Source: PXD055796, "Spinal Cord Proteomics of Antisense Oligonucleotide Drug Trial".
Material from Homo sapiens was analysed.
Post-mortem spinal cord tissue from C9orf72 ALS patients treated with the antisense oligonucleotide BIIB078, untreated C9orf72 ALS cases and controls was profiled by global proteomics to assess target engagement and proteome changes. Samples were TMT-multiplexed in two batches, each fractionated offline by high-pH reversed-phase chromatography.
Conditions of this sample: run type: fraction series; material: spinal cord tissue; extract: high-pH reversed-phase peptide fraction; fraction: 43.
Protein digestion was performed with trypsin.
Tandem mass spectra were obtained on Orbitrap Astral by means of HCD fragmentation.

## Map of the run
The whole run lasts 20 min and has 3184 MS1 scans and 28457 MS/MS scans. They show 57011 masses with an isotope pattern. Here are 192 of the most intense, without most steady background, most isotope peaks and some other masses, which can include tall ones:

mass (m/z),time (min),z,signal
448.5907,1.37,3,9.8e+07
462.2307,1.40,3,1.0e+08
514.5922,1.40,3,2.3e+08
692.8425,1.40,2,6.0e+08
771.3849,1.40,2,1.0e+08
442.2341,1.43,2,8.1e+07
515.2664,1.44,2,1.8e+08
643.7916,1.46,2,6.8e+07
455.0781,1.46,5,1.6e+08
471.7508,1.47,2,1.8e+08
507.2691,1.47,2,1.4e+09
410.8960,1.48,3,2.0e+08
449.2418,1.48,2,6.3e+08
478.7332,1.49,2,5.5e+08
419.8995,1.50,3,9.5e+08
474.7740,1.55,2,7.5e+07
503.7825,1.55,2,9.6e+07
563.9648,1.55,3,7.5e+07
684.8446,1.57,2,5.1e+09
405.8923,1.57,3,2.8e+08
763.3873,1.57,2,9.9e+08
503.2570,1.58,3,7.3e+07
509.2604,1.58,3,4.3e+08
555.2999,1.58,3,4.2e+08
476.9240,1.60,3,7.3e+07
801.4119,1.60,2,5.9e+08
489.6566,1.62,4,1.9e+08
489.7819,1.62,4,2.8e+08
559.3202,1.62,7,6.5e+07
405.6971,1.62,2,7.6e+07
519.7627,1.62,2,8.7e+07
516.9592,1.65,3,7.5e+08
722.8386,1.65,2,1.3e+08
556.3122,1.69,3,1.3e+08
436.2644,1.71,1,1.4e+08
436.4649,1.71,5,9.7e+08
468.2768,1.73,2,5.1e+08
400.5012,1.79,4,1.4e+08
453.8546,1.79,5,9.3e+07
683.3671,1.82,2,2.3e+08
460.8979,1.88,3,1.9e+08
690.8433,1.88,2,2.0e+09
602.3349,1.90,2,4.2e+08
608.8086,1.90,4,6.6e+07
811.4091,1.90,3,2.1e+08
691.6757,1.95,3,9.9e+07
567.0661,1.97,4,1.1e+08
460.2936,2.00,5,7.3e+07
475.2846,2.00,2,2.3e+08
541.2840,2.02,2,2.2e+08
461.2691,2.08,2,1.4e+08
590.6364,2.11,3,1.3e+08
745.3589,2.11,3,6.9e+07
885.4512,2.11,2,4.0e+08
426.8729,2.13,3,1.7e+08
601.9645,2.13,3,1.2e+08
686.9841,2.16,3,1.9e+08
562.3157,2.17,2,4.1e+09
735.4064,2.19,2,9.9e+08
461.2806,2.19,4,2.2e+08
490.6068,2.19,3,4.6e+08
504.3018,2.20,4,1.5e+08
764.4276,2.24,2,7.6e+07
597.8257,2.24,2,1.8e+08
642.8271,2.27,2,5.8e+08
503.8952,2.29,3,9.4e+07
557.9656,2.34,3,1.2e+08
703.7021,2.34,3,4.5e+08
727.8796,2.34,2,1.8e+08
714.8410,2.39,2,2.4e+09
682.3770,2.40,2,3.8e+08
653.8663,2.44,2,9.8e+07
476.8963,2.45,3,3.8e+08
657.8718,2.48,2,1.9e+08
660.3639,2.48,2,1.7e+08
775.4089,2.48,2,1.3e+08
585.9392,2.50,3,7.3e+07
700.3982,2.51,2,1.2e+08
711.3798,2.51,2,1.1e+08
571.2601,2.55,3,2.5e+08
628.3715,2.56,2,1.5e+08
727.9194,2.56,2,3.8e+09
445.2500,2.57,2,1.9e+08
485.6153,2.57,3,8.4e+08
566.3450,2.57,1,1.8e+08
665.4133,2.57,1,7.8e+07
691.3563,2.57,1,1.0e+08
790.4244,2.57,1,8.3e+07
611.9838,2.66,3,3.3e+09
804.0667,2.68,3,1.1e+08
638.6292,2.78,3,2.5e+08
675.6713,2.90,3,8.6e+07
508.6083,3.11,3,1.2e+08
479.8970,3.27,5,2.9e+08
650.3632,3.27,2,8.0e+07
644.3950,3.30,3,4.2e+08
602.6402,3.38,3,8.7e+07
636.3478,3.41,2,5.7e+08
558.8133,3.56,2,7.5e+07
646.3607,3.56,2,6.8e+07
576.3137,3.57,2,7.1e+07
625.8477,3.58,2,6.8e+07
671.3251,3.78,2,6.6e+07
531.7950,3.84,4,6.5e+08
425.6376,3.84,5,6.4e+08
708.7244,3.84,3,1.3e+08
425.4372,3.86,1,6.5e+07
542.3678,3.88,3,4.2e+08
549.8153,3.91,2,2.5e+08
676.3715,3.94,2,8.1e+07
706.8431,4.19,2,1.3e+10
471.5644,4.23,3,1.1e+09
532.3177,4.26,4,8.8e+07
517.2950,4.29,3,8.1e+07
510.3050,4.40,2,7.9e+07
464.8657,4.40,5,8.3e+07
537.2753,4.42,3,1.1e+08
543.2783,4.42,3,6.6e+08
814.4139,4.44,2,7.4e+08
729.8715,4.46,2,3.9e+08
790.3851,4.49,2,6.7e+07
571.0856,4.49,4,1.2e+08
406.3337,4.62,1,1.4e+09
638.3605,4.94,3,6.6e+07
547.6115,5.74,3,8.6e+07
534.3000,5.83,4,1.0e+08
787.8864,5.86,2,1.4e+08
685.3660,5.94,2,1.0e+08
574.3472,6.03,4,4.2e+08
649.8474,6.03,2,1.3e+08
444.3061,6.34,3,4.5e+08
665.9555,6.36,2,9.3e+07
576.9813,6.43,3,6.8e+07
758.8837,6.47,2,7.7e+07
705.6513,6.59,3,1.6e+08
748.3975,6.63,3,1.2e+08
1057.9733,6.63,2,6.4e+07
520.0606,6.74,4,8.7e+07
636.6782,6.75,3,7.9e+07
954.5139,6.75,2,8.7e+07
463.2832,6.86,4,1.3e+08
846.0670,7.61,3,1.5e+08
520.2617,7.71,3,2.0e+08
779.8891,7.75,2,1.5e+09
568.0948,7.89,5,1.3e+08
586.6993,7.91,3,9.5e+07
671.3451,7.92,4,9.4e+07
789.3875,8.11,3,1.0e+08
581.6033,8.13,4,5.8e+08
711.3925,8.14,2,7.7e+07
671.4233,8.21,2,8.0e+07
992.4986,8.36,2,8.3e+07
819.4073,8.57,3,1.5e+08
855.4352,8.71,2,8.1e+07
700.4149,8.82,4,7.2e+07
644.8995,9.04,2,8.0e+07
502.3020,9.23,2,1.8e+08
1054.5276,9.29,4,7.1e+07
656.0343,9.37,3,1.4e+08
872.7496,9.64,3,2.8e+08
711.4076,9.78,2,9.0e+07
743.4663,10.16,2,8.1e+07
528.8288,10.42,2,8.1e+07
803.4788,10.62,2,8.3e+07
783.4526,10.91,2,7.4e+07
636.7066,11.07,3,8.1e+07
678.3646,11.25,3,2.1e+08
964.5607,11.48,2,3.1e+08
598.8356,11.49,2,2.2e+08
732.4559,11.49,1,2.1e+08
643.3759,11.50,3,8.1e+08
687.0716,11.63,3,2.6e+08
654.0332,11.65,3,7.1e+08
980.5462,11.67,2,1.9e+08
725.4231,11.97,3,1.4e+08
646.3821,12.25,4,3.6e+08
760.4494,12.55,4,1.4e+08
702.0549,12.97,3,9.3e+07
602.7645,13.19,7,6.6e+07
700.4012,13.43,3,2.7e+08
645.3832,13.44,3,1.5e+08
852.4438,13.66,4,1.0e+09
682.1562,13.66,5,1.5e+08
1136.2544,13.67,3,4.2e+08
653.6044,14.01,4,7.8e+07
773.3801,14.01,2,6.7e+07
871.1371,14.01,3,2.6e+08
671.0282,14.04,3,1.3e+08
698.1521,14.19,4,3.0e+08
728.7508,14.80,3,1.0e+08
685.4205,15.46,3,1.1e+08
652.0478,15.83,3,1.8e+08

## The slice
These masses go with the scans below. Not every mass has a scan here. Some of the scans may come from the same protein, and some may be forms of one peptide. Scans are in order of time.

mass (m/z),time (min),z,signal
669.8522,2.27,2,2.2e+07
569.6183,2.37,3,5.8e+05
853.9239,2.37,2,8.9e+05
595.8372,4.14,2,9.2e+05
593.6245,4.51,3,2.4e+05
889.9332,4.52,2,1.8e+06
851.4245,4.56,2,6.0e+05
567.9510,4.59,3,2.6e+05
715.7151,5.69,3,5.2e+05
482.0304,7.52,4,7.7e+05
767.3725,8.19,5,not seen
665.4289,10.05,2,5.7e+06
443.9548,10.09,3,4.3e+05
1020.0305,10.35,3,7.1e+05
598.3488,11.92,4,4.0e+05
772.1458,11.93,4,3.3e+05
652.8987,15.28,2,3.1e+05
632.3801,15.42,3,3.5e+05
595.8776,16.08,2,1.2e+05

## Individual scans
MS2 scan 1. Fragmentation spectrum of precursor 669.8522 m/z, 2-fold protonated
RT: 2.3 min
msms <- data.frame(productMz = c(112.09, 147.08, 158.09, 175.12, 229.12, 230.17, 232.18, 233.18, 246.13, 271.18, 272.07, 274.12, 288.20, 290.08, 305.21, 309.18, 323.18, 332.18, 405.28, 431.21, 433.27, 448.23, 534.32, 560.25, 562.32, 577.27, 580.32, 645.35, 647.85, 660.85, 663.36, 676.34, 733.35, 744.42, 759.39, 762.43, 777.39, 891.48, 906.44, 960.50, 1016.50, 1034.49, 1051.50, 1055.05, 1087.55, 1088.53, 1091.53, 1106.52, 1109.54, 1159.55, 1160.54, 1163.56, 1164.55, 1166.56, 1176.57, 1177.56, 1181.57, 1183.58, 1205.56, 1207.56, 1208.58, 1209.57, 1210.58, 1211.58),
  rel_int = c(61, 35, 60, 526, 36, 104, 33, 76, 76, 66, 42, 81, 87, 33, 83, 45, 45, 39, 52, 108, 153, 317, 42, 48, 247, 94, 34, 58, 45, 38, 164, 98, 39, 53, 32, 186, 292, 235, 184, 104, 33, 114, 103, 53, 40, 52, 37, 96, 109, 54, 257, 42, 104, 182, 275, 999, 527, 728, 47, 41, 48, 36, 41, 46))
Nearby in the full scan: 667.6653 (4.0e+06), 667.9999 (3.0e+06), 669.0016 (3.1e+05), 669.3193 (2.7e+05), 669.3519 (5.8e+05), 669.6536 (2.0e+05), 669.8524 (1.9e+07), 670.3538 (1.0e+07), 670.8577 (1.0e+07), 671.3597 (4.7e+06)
Fragment matches:
- 175.12: y1 +R
- 288.20: y2 +L
- 448.23: y3 +C(cam)
- 577.27: y4 +E
- 676.34: y5 +V
- 777.39: y6 +T
- 906.44: y7 +E
- 433.27: b1 +(tmtpro)-Q
- 562.32: b2 +E
- 663.36: b3 +T
- 762.43: b4 +V
- 891.48: b5 +E
- 1051.50: b6 +C(cam)
- 158.09: y1-NH3
- 271.18: y2-NH3
- 431.21: y3-NH3
- 560.25: y4-NH3
- 759.39: y6-H2O
- 645.35: b3-H2O
- 744.42: b4-H2O
- 405.28: a1
- 534.32: a2
- 660.85: precursor-H2O(2+)
- 229.12: internal-VE
- 246.13: internal-C(cam)L-CO
- 272.07: internal-EC(cam)-H2O
- 274.12: internal-C(cam)L
- 290.08: internal-EC(cam)
- 112.09: Imm-R-NH3
- 305.21: tag ion
Possible peptides:
- (tmtpro)-QETVEC(cam)LR (confidence 99%)

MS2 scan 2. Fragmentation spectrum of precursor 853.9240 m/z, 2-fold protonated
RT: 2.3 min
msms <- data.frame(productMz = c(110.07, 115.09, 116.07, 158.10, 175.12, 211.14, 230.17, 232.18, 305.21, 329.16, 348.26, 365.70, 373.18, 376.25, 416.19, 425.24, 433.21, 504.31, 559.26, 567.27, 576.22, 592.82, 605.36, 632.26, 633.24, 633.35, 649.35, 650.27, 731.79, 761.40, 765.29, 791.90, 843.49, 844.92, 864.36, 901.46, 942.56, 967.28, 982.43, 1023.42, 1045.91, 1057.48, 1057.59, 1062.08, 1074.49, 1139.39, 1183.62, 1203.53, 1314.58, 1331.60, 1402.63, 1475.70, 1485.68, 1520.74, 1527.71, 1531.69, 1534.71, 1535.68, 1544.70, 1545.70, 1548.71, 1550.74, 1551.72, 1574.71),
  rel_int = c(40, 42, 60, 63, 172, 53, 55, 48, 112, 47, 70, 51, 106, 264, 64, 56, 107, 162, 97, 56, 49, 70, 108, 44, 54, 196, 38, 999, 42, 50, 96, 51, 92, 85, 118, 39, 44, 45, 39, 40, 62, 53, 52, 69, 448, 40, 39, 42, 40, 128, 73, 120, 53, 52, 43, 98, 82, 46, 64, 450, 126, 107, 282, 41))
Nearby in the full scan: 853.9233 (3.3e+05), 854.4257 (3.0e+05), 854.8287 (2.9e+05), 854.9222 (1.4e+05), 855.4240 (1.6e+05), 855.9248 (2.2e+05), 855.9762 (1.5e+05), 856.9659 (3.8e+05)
Fragment matches:
- 175.12: y1 +R
- 433.21: y5
- 650.27: y7 +GC(cam)
- 765.29: y8 +D
- 864.36: y9 +V
- 1074.49: y11 +PL
- 1203.53: y12 +E
- 1331.60: y13 +Q
- 376.25: b1 +(tmtpro)-A
- 504.31: b2 +Q
- 633.35: b3 +E
- 843.49: b5 +PL
- 942.56: b6 +V
- 1057.59: b7 +D
- 1475.70: b12
- 158.10: y1-NH3
- 329.16: y4-NH3
- 416.19: y5-NH3
- 576.22: y6-NH3
- 632.26: y7-H2O
- 633.24: y7-NH3
- 1057.48: y11-NH3
- 1314.58: y13-NH3
- 348.26: a1
- 605.36: a3
- 844.92: precursor-H2O(2+)
- 211.14: internal-PL
- 425.24: internal-PLVD
- 305.21: tag ion
Possible peptides:
- (tmtpro)-AQEPLVDGC(cam)SGGGR (confidence 99%)

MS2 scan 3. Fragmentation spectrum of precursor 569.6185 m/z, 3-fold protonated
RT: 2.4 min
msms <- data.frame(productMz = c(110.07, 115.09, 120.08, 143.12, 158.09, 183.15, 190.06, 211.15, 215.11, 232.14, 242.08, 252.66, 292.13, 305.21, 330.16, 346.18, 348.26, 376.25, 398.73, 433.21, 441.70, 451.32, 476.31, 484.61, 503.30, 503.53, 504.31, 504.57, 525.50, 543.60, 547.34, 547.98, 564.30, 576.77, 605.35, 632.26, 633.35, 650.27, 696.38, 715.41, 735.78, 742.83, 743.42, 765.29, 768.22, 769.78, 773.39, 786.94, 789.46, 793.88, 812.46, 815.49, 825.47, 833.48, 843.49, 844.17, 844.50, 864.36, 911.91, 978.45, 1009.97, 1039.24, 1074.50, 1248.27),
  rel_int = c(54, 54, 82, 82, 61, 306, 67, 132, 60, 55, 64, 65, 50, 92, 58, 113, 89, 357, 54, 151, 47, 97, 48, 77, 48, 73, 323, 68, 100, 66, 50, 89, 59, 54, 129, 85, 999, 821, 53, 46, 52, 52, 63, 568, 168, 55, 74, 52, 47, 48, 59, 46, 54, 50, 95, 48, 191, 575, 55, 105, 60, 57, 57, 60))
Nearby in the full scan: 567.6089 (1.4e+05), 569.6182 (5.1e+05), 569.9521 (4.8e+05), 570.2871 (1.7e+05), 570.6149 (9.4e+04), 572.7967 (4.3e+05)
The same neutral mass as scan 2, in a different charge state and at about the same time. The peaks in common include scan 2's b2, b3, b5, y5, y7, y8, y9 and y11.
Fragment matches:
- 232.14: y2 +GR
- 346.18: y4 +GG
- 433.21: y5 +S
- 650.27: y7 +GC(cam)
- 765.29: y8 +D
- 864.36: y9 +V
- 1074.50: y11 +PL
- 376.25: b1 +(tmtpro)-A
- 504.31: b2 +Q
- 633.35: b3 +E
- 843.49: b5 +PL
- 158.09: y1-NH3
- 632.26: y7-H2O
- 825.47: b5-H2O
- 348.26: a1
- 476.31: a2
- 605.35: a3
- 815.49: a5
- 305.21: tag ion
Possible peptides:
- (tmtpro)-AQEPLVDGC(cam)SGGGR (confidence 99%)

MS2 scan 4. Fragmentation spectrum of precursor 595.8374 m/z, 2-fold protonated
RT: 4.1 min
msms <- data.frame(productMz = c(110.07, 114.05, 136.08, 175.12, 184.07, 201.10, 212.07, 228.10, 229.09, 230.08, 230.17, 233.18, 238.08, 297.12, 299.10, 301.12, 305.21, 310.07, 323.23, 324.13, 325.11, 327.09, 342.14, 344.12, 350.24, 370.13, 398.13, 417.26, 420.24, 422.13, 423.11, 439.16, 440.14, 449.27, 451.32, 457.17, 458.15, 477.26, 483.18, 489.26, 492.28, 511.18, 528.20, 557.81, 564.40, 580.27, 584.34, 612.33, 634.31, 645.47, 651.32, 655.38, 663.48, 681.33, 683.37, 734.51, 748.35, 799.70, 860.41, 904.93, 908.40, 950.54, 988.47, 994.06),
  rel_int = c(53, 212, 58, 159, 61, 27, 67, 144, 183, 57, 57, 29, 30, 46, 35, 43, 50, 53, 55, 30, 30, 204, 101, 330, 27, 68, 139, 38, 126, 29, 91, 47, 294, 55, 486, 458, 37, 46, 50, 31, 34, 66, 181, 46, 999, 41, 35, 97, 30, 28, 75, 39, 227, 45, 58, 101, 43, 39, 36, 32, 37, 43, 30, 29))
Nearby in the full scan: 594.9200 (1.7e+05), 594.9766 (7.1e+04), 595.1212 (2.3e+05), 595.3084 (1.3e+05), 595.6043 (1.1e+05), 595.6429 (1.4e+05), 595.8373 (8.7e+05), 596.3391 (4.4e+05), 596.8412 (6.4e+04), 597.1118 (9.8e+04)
Fragment matches:
- 451.32: y1 +K(tmtpro)
- 564.40: y2 +L
- 663.48: y3 +V
- 734.51: y4 +A
- 114.05: b1 +(ac)-A
- 228.10: b2 +N
- 342.14: b3 +N
- 457.17: b4 +D
- 528.20: b5 +A
- 324.13: b3-H2O
- 325.11: b3-NH3
- 439.16: b4-H2O
- 440.14: b4-NH3
- 511.18: b5-NH3
- 201.10: internal-NN-CO
- 229.09: internal-NN
- 230.08: internal-ND
- 301.12: internal-NDA
- 344.12: internal-NND
- 305.21: tag ion
Possible peptides:
- (ac)-ANNDAVLK(tmtpro) (confidence 99%)

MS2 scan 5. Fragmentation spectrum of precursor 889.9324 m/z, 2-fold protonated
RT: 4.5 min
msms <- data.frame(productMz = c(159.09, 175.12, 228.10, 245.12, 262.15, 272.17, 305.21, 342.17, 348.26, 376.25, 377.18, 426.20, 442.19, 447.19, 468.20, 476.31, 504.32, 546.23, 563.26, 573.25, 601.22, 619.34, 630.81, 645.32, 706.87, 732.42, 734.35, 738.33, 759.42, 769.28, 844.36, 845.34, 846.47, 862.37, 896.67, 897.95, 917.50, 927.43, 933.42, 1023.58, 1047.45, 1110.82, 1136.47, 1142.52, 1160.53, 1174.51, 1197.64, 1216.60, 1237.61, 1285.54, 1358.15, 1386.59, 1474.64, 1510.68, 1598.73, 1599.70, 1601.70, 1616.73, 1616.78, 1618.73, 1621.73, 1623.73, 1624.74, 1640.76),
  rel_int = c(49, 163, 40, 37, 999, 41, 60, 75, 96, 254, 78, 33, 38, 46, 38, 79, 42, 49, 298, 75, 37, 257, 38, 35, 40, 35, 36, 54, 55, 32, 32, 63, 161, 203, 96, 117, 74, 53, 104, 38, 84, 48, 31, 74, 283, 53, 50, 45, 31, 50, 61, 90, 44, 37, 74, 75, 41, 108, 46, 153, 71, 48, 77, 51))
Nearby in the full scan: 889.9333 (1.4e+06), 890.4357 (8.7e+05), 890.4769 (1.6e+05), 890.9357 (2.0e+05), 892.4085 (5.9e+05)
Fragment matches:
- 175.12: y1 +R
- 262.15: y2 +S
- 377.18: y3 +D
- 563.26: y4 +W
- 862.37: y7 +PSD
- 933.42: y8 +A
- 1047.45: y9 +N
- 1160.53: y10 +L
- 376.25: b1 +(tmtpro)-A
- 504.32: b2 +Q
- 619.34: b3 +D
- 732.42: b4 +L
- 846.47: b5 +N
- 917.50: b6 +A
- 1216.60: b9 +PSD
- 245.12: y2-NH3
- 546.23: y4-NH3
- 844.36: y7-H2O
- 845.34: y7-NH3
- 1142.52: y10-H2O
- 1386.59: y12-NH3
- 348.26: a1
- 476.31: a2
- 601.22: internal-PSDWD
- 159.09: Imm-W
- 305.21: tag ion
Possible peptides:
- (tmtpro)-AQDLNAPSDWDSR (confidence 99%)

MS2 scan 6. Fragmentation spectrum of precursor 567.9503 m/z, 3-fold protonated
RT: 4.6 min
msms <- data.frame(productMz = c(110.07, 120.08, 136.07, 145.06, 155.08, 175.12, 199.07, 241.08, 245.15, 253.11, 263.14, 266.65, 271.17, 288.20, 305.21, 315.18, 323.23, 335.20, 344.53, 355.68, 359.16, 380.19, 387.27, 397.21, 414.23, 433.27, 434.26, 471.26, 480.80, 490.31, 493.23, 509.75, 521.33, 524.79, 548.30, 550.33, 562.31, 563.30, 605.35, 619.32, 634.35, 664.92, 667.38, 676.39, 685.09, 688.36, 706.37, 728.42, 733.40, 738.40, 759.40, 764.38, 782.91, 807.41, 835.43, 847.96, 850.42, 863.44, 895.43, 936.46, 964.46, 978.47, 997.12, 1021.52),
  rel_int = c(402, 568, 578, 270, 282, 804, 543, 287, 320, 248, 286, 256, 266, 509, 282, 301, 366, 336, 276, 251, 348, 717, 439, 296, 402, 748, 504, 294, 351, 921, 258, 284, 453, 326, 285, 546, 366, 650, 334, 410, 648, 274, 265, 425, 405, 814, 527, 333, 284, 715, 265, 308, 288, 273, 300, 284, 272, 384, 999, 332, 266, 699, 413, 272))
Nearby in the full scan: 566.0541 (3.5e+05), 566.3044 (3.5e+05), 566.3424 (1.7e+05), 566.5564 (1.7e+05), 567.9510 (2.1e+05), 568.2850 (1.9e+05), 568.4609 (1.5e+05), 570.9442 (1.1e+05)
Fragment matches:
- 175.12: y1 +R
- 288.20: y2 +L
- 387.27: y3 +V
- 550.33: y4 +Y
- 738.40: y6 +GM
- 433.27: b1 +(tmtpro)-Q
- 562.31: b2 +E
- 706.37: b4 +GS
- 835.43: b5 +E
- 964.46: b6 +E
- 271.17: y2-NH3
- 850.42: y7-NH3
- 978.47: y8-H2O
- 688.36: b4-H2O
- 936.46: a6
- 136.07: Imm-Y
- 305.21: tag ion
Possible peptides:
- (tmtpro)-QEGSEEGMYVLR (confidence 99%)

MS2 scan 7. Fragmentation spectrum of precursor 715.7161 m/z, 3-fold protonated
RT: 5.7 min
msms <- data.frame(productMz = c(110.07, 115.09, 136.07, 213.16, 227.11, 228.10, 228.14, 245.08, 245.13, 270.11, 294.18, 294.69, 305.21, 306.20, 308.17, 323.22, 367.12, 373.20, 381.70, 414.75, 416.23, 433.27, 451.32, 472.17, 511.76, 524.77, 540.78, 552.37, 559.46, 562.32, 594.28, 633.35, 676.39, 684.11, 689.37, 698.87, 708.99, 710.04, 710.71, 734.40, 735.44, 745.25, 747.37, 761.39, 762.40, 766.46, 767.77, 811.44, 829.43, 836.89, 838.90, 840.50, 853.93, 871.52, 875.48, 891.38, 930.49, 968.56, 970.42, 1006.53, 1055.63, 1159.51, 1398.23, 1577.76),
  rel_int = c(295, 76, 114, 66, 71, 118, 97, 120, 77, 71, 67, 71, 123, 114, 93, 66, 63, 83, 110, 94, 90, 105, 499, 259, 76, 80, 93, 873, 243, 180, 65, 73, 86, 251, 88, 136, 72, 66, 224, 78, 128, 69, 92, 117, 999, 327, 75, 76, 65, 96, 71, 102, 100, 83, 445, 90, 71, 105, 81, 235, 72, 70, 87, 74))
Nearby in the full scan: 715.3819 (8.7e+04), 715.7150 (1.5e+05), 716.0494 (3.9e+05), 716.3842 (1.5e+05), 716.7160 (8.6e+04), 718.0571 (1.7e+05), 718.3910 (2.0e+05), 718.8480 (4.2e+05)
Fragment matches:
- 451.32: y1 +K(tmtpro)
- 552.37: y2 +T
- 766.46: y4 +DV
- 433.27: b1 +(tmtpro)-Q
- 562.32: b2 +E
- 633.35: b3 +A
- 762.40: b4 +E
- 875.48: b5 +L
- 1006.53: b6 +M
- 747.37: b10(2+)
- 838.90: b12-NH3(2+)
- 734.40: a4
- 245.08: internal-ED
- 305.21: tag ion
Possible peptides:
- (tmtpro)-QEAELMSREDVTK(tmtpro) selected as M+1 (confidence 90%)

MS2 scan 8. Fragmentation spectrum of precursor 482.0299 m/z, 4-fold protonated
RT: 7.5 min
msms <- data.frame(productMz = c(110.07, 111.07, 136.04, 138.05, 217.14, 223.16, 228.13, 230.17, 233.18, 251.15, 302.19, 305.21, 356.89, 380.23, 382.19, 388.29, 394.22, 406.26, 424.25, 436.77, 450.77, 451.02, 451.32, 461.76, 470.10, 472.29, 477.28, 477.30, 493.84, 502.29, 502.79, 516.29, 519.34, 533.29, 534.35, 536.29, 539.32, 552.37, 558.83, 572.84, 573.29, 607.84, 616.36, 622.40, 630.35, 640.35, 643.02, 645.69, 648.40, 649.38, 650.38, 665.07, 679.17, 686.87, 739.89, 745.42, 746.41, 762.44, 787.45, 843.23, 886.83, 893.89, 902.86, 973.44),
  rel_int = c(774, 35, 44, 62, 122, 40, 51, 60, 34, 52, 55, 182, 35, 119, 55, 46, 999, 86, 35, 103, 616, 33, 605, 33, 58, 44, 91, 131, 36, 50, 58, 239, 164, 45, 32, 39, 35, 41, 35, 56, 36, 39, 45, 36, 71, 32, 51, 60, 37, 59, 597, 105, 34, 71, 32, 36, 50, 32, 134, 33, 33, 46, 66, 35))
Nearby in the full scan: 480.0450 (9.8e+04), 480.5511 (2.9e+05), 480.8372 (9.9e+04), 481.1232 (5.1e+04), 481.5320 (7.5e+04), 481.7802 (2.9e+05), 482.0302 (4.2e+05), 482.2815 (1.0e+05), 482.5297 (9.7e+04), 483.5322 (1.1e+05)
Fragment matches:
- 451.32: y1 +K(tmtpro)
- 406.26: b1 +(tmtpro)-T
- 519.34: b2 +I
- 650.38: b3 +M
- 787.45: b4 +H
- 394.22: b4(2+)
- 450.77: b5(2+) +L
- 516.29: b6(2+) +M
- 686.87: b9(2+) +INN
- 534.35: y2-H2O
- 648.40: y3-H2O
- 649.38: y3-NH3
- 762.44: y4-H2O
- 622.40: a3
- 477.28: precursor-H2O(4+)
- 223.16: internal-HL-CO
- 228.13: internal-IN
- 251.15: internal-HL
- 382.19: internal-IMH
- 110.07: Imm-H
- 305.21: tag ion
Possible peptides:
- (tmtpro)-TIMHLMINNTK(tmtpro) selected as M+1 (confidence 99%)

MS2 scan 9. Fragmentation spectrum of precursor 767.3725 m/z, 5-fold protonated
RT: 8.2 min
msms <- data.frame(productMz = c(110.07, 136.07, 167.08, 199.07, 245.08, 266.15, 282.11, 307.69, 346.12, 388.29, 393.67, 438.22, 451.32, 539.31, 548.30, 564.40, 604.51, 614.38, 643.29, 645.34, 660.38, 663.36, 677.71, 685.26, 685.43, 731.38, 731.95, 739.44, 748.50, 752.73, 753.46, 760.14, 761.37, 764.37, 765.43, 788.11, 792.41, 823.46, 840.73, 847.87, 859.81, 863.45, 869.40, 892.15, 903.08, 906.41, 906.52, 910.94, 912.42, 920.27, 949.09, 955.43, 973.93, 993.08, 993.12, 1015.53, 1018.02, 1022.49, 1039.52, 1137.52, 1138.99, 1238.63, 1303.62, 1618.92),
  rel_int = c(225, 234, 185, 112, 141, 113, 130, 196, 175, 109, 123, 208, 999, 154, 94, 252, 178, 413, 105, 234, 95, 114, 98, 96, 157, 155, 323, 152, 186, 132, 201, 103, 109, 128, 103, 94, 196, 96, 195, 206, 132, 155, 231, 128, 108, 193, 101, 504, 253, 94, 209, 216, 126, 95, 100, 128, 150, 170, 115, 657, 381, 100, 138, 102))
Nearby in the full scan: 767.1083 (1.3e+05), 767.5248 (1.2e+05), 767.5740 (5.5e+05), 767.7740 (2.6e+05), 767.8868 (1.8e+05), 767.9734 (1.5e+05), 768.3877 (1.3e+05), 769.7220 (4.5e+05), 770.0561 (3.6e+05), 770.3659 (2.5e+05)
Fragment matches:
- 451.32: y1 +K(tmtpro)
- 614.38: y2 +Y
- 307.69: y2(2+)
- 685.43: y3 +A
- 539.31: b6(2+)
- 645.34: b8(2+) +PD
- 731.38: b10(2+) +AT
- 910.94: b13(2+) +DED
- 1018.02: b15(2+) +IT
- 1303.62: b20(2+)
- 869.40: b20(3+)
- 912.42: b21(3+) +E
- 955.43: b22(3+) +E
- 993.12: b23(3+) +L
- 346.12: internal-TDE
- 110.07: Imm-H
- 136.07: Imm-Y
Possible peptides:
- (tmtpro)-RPDIQYPDATDEDITSHMESEELNGAYK(tmtpro) (confidence 90%)

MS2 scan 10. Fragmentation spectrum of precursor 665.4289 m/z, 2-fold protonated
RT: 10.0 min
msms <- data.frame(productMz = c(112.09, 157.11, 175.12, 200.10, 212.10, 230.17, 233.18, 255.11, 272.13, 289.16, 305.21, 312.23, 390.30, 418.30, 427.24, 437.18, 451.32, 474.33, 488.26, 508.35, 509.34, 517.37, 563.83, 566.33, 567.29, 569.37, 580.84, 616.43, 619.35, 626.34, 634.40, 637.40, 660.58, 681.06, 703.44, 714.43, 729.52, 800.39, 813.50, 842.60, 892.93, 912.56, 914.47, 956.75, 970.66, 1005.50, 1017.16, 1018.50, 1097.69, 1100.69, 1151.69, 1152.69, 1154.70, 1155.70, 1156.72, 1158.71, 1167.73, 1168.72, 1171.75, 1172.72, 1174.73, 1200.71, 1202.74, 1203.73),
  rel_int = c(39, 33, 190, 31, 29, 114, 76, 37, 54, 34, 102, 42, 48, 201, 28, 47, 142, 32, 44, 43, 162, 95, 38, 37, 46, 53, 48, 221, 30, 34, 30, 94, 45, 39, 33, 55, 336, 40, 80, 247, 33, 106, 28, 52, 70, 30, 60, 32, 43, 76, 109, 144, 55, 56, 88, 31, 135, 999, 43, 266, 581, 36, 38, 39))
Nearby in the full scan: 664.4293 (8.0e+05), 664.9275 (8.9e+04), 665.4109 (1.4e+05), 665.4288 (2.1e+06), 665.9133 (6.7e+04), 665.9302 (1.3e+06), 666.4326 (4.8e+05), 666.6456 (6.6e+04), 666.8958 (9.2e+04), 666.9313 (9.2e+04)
Fragment matches:
- 175.12: y1 +R
- 289.16: y2 +N
- 488.26: y4 +QA
- 714.43: y6 +LL
- 813.50: y7 +V
- 912.56: y8 +V
- 418.30: b1 +(tmtpro)-L
- 517.37: b2 +V
- 616.43: b3 +V
- 729.52: b4 +L
- 842.60: b5 +L
- 970.66: b6 +Q
- 157.11: y1-H2O
- 272.13: y2-NH3
- 390.30: a1
- 312.23: internal-VVL
- 112.09: Imm-R-NH3
- 305.21: tag ion
Possible peptides:
- (tmtpro)-LVVLLQANR (confidence 99%)

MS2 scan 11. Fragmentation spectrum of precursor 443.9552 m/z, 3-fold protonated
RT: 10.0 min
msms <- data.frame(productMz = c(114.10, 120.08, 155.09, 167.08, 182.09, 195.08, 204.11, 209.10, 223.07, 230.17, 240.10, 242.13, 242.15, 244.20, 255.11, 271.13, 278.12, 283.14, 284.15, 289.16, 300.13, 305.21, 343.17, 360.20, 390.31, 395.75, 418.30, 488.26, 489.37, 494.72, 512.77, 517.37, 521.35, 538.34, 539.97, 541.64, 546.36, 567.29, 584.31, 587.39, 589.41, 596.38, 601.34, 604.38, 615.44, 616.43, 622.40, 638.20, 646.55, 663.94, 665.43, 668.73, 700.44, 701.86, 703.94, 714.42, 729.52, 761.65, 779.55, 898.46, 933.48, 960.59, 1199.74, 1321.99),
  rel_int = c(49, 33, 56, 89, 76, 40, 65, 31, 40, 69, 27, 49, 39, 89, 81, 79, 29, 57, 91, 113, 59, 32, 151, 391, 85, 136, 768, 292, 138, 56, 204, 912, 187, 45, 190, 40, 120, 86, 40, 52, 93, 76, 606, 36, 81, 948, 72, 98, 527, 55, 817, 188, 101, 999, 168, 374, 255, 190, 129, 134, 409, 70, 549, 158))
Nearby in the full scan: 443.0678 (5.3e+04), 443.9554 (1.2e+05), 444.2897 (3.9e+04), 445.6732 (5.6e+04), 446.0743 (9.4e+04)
Same neutral mass as scan 10, in a different charge state and at about the same time. Recurring here: scan 10's b1, b2, b3, b4, y2, y4 and y6.
Fragment matches:
- 289.16: y2 +NR
- 360.20: y3 +A
- 488.26: y4 +Q
- 601.34: y5 +L
- 714.42: y6 +L
- 418.30: b1 +(tmtpro)-L
- 517.37: b2 +V
- 616.43: b3 +V
- 729.52: b4 +L
- 343.17: y3-NH3
- 584.31: y5-NH3
- 489.37: a2
- 665.43: precursor(2+)
- 242.15: internal-LQ
- 305.21: tag ion
Possible peptides:
- (tmtpro)-LVVLLQANR (confidence 99%)

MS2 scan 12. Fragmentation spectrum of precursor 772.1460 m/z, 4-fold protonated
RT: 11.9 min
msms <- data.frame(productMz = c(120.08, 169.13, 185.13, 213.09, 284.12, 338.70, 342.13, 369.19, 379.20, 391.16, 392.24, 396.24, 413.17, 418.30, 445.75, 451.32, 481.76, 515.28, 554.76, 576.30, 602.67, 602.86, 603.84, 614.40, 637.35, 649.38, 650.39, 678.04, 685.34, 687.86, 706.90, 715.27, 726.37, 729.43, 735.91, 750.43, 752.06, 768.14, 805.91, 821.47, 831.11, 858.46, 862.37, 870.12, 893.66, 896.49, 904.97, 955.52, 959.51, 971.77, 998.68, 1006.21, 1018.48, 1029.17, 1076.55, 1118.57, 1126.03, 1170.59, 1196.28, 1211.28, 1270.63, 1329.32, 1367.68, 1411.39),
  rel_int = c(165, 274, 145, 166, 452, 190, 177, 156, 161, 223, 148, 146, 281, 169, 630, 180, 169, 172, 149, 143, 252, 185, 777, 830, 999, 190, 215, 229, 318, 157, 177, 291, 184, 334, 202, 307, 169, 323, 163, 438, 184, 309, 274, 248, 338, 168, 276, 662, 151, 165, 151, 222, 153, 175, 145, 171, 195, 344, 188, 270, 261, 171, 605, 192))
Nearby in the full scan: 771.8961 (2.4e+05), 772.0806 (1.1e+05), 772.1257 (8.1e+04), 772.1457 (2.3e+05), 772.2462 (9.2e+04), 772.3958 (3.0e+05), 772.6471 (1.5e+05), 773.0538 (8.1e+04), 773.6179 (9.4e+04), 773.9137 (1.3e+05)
Fragment matches:
- 614.40: y6
- 729.43: y7 +D
- 858.46: y8 +E
- 955.52: y9 +P
- 1270.63: y12 +DAE
- 1367.68: y13 +P
- 392.24: b1 +(tmtpro)-S
- 637.35: b4 +SSA
- 750.43: b5 +L
- 821.47: b6 +A
- 1076.55: b9-NH3
- 284.12: internal-PDA
- 342.13: internal-DEP
- 413.17: internal-ADEP
Possible peptides:
- (tmtpro)-SSSALASANLADEPVPDAEPEDGLLGVR selected as M+1 (confidence 90%)

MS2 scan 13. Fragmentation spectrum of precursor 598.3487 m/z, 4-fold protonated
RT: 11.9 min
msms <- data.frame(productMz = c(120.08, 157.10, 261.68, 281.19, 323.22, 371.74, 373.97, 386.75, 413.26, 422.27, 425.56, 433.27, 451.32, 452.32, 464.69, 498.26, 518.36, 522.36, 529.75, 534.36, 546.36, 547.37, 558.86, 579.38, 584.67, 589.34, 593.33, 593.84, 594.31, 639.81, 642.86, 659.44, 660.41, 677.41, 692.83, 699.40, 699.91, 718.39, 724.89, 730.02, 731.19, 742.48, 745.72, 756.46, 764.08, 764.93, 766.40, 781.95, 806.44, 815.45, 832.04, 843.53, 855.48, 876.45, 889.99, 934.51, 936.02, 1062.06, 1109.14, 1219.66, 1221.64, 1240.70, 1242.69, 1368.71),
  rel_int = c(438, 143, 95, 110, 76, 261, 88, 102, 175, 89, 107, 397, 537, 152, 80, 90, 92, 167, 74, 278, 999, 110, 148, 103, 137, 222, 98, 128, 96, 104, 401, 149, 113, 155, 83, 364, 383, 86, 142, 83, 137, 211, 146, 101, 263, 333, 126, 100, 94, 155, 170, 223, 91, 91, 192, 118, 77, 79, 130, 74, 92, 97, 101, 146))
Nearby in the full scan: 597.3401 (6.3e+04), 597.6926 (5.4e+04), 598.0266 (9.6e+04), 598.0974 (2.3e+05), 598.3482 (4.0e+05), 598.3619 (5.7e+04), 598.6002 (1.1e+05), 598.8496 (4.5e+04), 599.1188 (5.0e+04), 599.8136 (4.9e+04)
Fragment matches:
- 451.32: y1 +K(tmtpro)
- 522.36: y2 +A
- 261.68: y2(2+)
- 593.33: y8(2+)
- 642.86: y9(2+) +V
- 699.40: y10(2+) +L
- 764.93: y11(2+) +M
- 815.45: y12(2+) +T
- 433.27: b2 +(tmtpro)-GA
- 546.36: b3 +I
- 659.44: b4 +L
- 781.95: b12(2+)
- 855.48: b13(2+) +F
- 934.51: b15(2+) +SA
- 806.44: y12-H2O(2+)
- 742.48: b5-H2O
- 843.53: b6-H2O
- 889.99: b14-H2O(2+)
- 518.36: a3
- 593.84: precursor-NH3(4+)
- 120.08: Imm-F
Possible peptides:
- (tmtpro)-GAILTTMLVSRN(deam)FSAAK(tmtpro) selected as M+1 (confidence 45%)

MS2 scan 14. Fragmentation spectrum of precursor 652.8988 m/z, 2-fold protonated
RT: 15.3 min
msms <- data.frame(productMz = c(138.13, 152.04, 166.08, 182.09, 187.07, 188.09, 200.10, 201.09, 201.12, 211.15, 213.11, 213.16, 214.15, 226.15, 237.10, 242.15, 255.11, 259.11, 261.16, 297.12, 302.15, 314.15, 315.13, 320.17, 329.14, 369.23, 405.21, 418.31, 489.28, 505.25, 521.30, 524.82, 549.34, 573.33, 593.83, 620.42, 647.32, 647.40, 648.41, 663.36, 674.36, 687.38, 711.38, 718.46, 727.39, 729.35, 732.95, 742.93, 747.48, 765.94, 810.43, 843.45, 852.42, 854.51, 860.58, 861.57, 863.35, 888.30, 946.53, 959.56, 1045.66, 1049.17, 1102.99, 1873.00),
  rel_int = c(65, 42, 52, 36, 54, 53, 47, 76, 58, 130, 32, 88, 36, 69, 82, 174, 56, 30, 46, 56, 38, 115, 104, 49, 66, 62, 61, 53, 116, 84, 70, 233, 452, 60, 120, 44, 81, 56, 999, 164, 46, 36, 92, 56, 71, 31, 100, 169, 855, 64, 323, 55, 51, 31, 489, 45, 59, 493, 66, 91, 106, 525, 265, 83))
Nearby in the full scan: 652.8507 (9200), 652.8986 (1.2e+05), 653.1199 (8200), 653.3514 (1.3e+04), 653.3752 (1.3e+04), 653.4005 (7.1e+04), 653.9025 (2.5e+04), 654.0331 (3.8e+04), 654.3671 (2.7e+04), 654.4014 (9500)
Fragment matches:
- 549.34: b2 +(tmtpro)-ML
- 648.41: b3 +V
- 747.48: b4 +V
- 860.58: b5 +L
- 187.07: y2-NH3
- 314.15: y3-H2O
- 315.13: y3-NH3
- 620.42: a3
Possible peptides:
- (tmtpro)-MLVVLLQAN (confidence 85%)

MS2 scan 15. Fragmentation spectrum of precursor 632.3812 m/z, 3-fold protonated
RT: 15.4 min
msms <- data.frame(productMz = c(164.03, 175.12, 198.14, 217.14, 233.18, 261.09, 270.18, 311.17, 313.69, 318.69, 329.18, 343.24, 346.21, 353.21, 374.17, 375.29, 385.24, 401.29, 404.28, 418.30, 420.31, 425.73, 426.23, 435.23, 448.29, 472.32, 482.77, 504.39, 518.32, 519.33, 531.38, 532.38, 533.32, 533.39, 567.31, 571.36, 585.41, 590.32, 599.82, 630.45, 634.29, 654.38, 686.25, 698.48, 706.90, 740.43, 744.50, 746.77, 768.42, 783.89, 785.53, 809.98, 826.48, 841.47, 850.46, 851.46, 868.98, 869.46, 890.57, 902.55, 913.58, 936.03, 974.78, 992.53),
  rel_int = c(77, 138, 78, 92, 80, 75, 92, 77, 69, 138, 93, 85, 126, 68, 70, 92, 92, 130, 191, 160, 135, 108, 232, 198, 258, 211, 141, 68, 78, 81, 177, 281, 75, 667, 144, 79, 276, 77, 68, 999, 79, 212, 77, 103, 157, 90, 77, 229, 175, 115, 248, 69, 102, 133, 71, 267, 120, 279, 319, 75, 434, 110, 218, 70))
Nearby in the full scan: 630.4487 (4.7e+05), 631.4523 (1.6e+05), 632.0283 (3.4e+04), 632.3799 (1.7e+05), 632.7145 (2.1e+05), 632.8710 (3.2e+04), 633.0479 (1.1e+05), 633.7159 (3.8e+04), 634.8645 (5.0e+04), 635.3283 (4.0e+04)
Fragment matches:
- 175.12: y1 +R
- 401.29: y3 +II
- 472.32: y4 +A
- 585.41: y5 +I
- 698.48: y6 +I
- 785.53: y7 +S
- 913.58: y8 +Q
- 404.28: b1 +(tmtpro)-V
- 654.38: b3 +YS
- 768.42: b4 +N
- 869.46: b5 +T
- 448.29: y8-H2O(2+)
- 851.46: b5-H2O
- 841.47: a5
- 311.17: internal-NTI-H2O
- 329.18: internal-NTI
- 385.24: internal-SIIA
Possible peptides:
- (tmtpro)-VYSNTIQSIIAIIR (confidence 99%)

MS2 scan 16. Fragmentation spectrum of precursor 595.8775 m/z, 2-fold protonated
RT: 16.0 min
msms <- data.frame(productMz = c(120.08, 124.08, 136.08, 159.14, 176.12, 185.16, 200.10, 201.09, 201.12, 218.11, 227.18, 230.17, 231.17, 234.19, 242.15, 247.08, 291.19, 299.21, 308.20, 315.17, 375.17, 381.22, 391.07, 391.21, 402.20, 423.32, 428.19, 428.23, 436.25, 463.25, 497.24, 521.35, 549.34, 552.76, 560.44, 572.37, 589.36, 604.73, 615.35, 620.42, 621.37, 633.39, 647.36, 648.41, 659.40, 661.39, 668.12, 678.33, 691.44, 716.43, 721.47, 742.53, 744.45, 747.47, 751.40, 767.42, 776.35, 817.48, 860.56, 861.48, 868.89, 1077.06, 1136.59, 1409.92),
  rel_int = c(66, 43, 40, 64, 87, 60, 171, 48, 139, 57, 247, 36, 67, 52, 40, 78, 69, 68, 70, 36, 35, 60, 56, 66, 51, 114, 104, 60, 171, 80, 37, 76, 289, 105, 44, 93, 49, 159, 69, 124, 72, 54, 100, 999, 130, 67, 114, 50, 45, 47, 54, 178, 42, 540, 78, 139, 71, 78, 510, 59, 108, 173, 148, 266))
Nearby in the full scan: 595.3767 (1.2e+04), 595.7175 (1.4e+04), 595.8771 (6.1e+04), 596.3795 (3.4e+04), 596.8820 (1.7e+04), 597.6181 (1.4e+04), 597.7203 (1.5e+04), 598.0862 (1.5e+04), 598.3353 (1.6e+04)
Relative to scan 14, the neutral mass is about 114.04 Da lighter. Shared peaks include that scan's b2, b3, b4 and b5.
Fragment matches:
- 218.11: y2 +QA
- 436.25: b1 +(tmtpro)-M
- 549.34: b2 +L
- 648.41: b3 +V
- 747.47: b4 +V
- 860.56: b5 +L
- 200.10: y2-H2O
- 201.09: y2-NH3
- 521.35: a2
- 620.42: a3
Possible peptides:
- (tmtpro)-MLVVLLQA (confidence 99%)

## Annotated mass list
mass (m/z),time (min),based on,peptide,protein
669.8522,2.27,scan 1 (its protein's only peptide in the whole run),(tmtpro)-QETVEC(cam)LR,CAMK2G (rests on one peptide)
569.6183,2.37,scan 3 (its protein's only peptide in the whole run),(tmtpro)-AQEPLVDGC(cam)SGGGR,ERMP1 (rests on one peptide)
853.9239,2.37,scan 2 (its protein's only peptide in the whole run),(tmtpro)-AQEPLVDGC(cam)SGGGR,ERMP1 (rests on one peptide)
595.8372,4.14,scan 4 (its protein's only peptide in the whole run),(ac)-ANNDAVLK(tmtpro),AIMP1 (rests on one peptide)
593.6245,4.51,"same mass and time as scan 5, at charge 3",(tmtpro)-AQDLNAPSDWDSR,SPP1
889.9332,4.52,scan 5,(tmtpro)-AQDLNAPSDWDSR,SPP1
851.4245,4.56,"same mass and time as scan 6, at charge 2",(tmtpro)-QEGSEEGMYVLR,JAK1
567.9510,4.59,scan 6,(tmtpro)-QEGSEEGMYVLR,JAK1
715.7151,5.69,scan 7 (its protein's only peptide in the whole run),(tmtpro)-QEAELMSREDVTK(tmtpro) selected as M+1,MPDZ (rests on one peptide)
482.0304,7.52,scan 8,(tmtpro)-TIMHLMINNTK(tmtpro) selected as M+1,DNM2 (or a close relative)
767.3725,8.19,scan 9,(tmtpro)-RPDIQYPDATDEDITSHMESEELNGAYK(tmtpro),SPP1
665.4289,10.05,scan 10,(tmtpro)-LVVLLQANR,ANXA5
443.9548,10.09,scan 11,(tmtpro)-LVVLLQANR,ANXA5
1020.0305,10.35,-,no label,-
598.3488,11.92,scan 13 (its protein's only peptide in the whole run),(tmtpro)-GAILTTMLVSRN(deam)FSAAK(tmtpro) selected as M+1 (only a guess),"CAMK2G, if the peptide is right (rests on one peptide)"
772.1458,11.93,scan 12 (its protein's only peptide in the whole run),(tmtpro)-SSSALASANLADEPVPDAEPEDGLLGVR selected as M+1,CASKIN1 (rests on one peptide)
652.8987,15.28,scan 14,(tmtpro)-MLVVLLQAN,ANXA5
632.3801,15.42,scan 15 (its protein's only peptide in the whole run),(tmtpro)-VYSNTIQSIIAIIR,GNAI3 (or a close relative) (rests on one peptide)
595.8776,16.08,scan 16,(tmtpro)-MLVVLLQA,ANXA5

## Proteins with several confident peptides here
- Scans 5 and 9: 2 peptides of Osteopontin (SPP1, P10451). These scans cover residues 176-203 and 208-220 of its 314 residues.
- Scans 10, 11, 14 and 16: 3 peptides of Annexin A5 (ANXA5, P08758). These scans cover residues 152-161 of its 320 residues.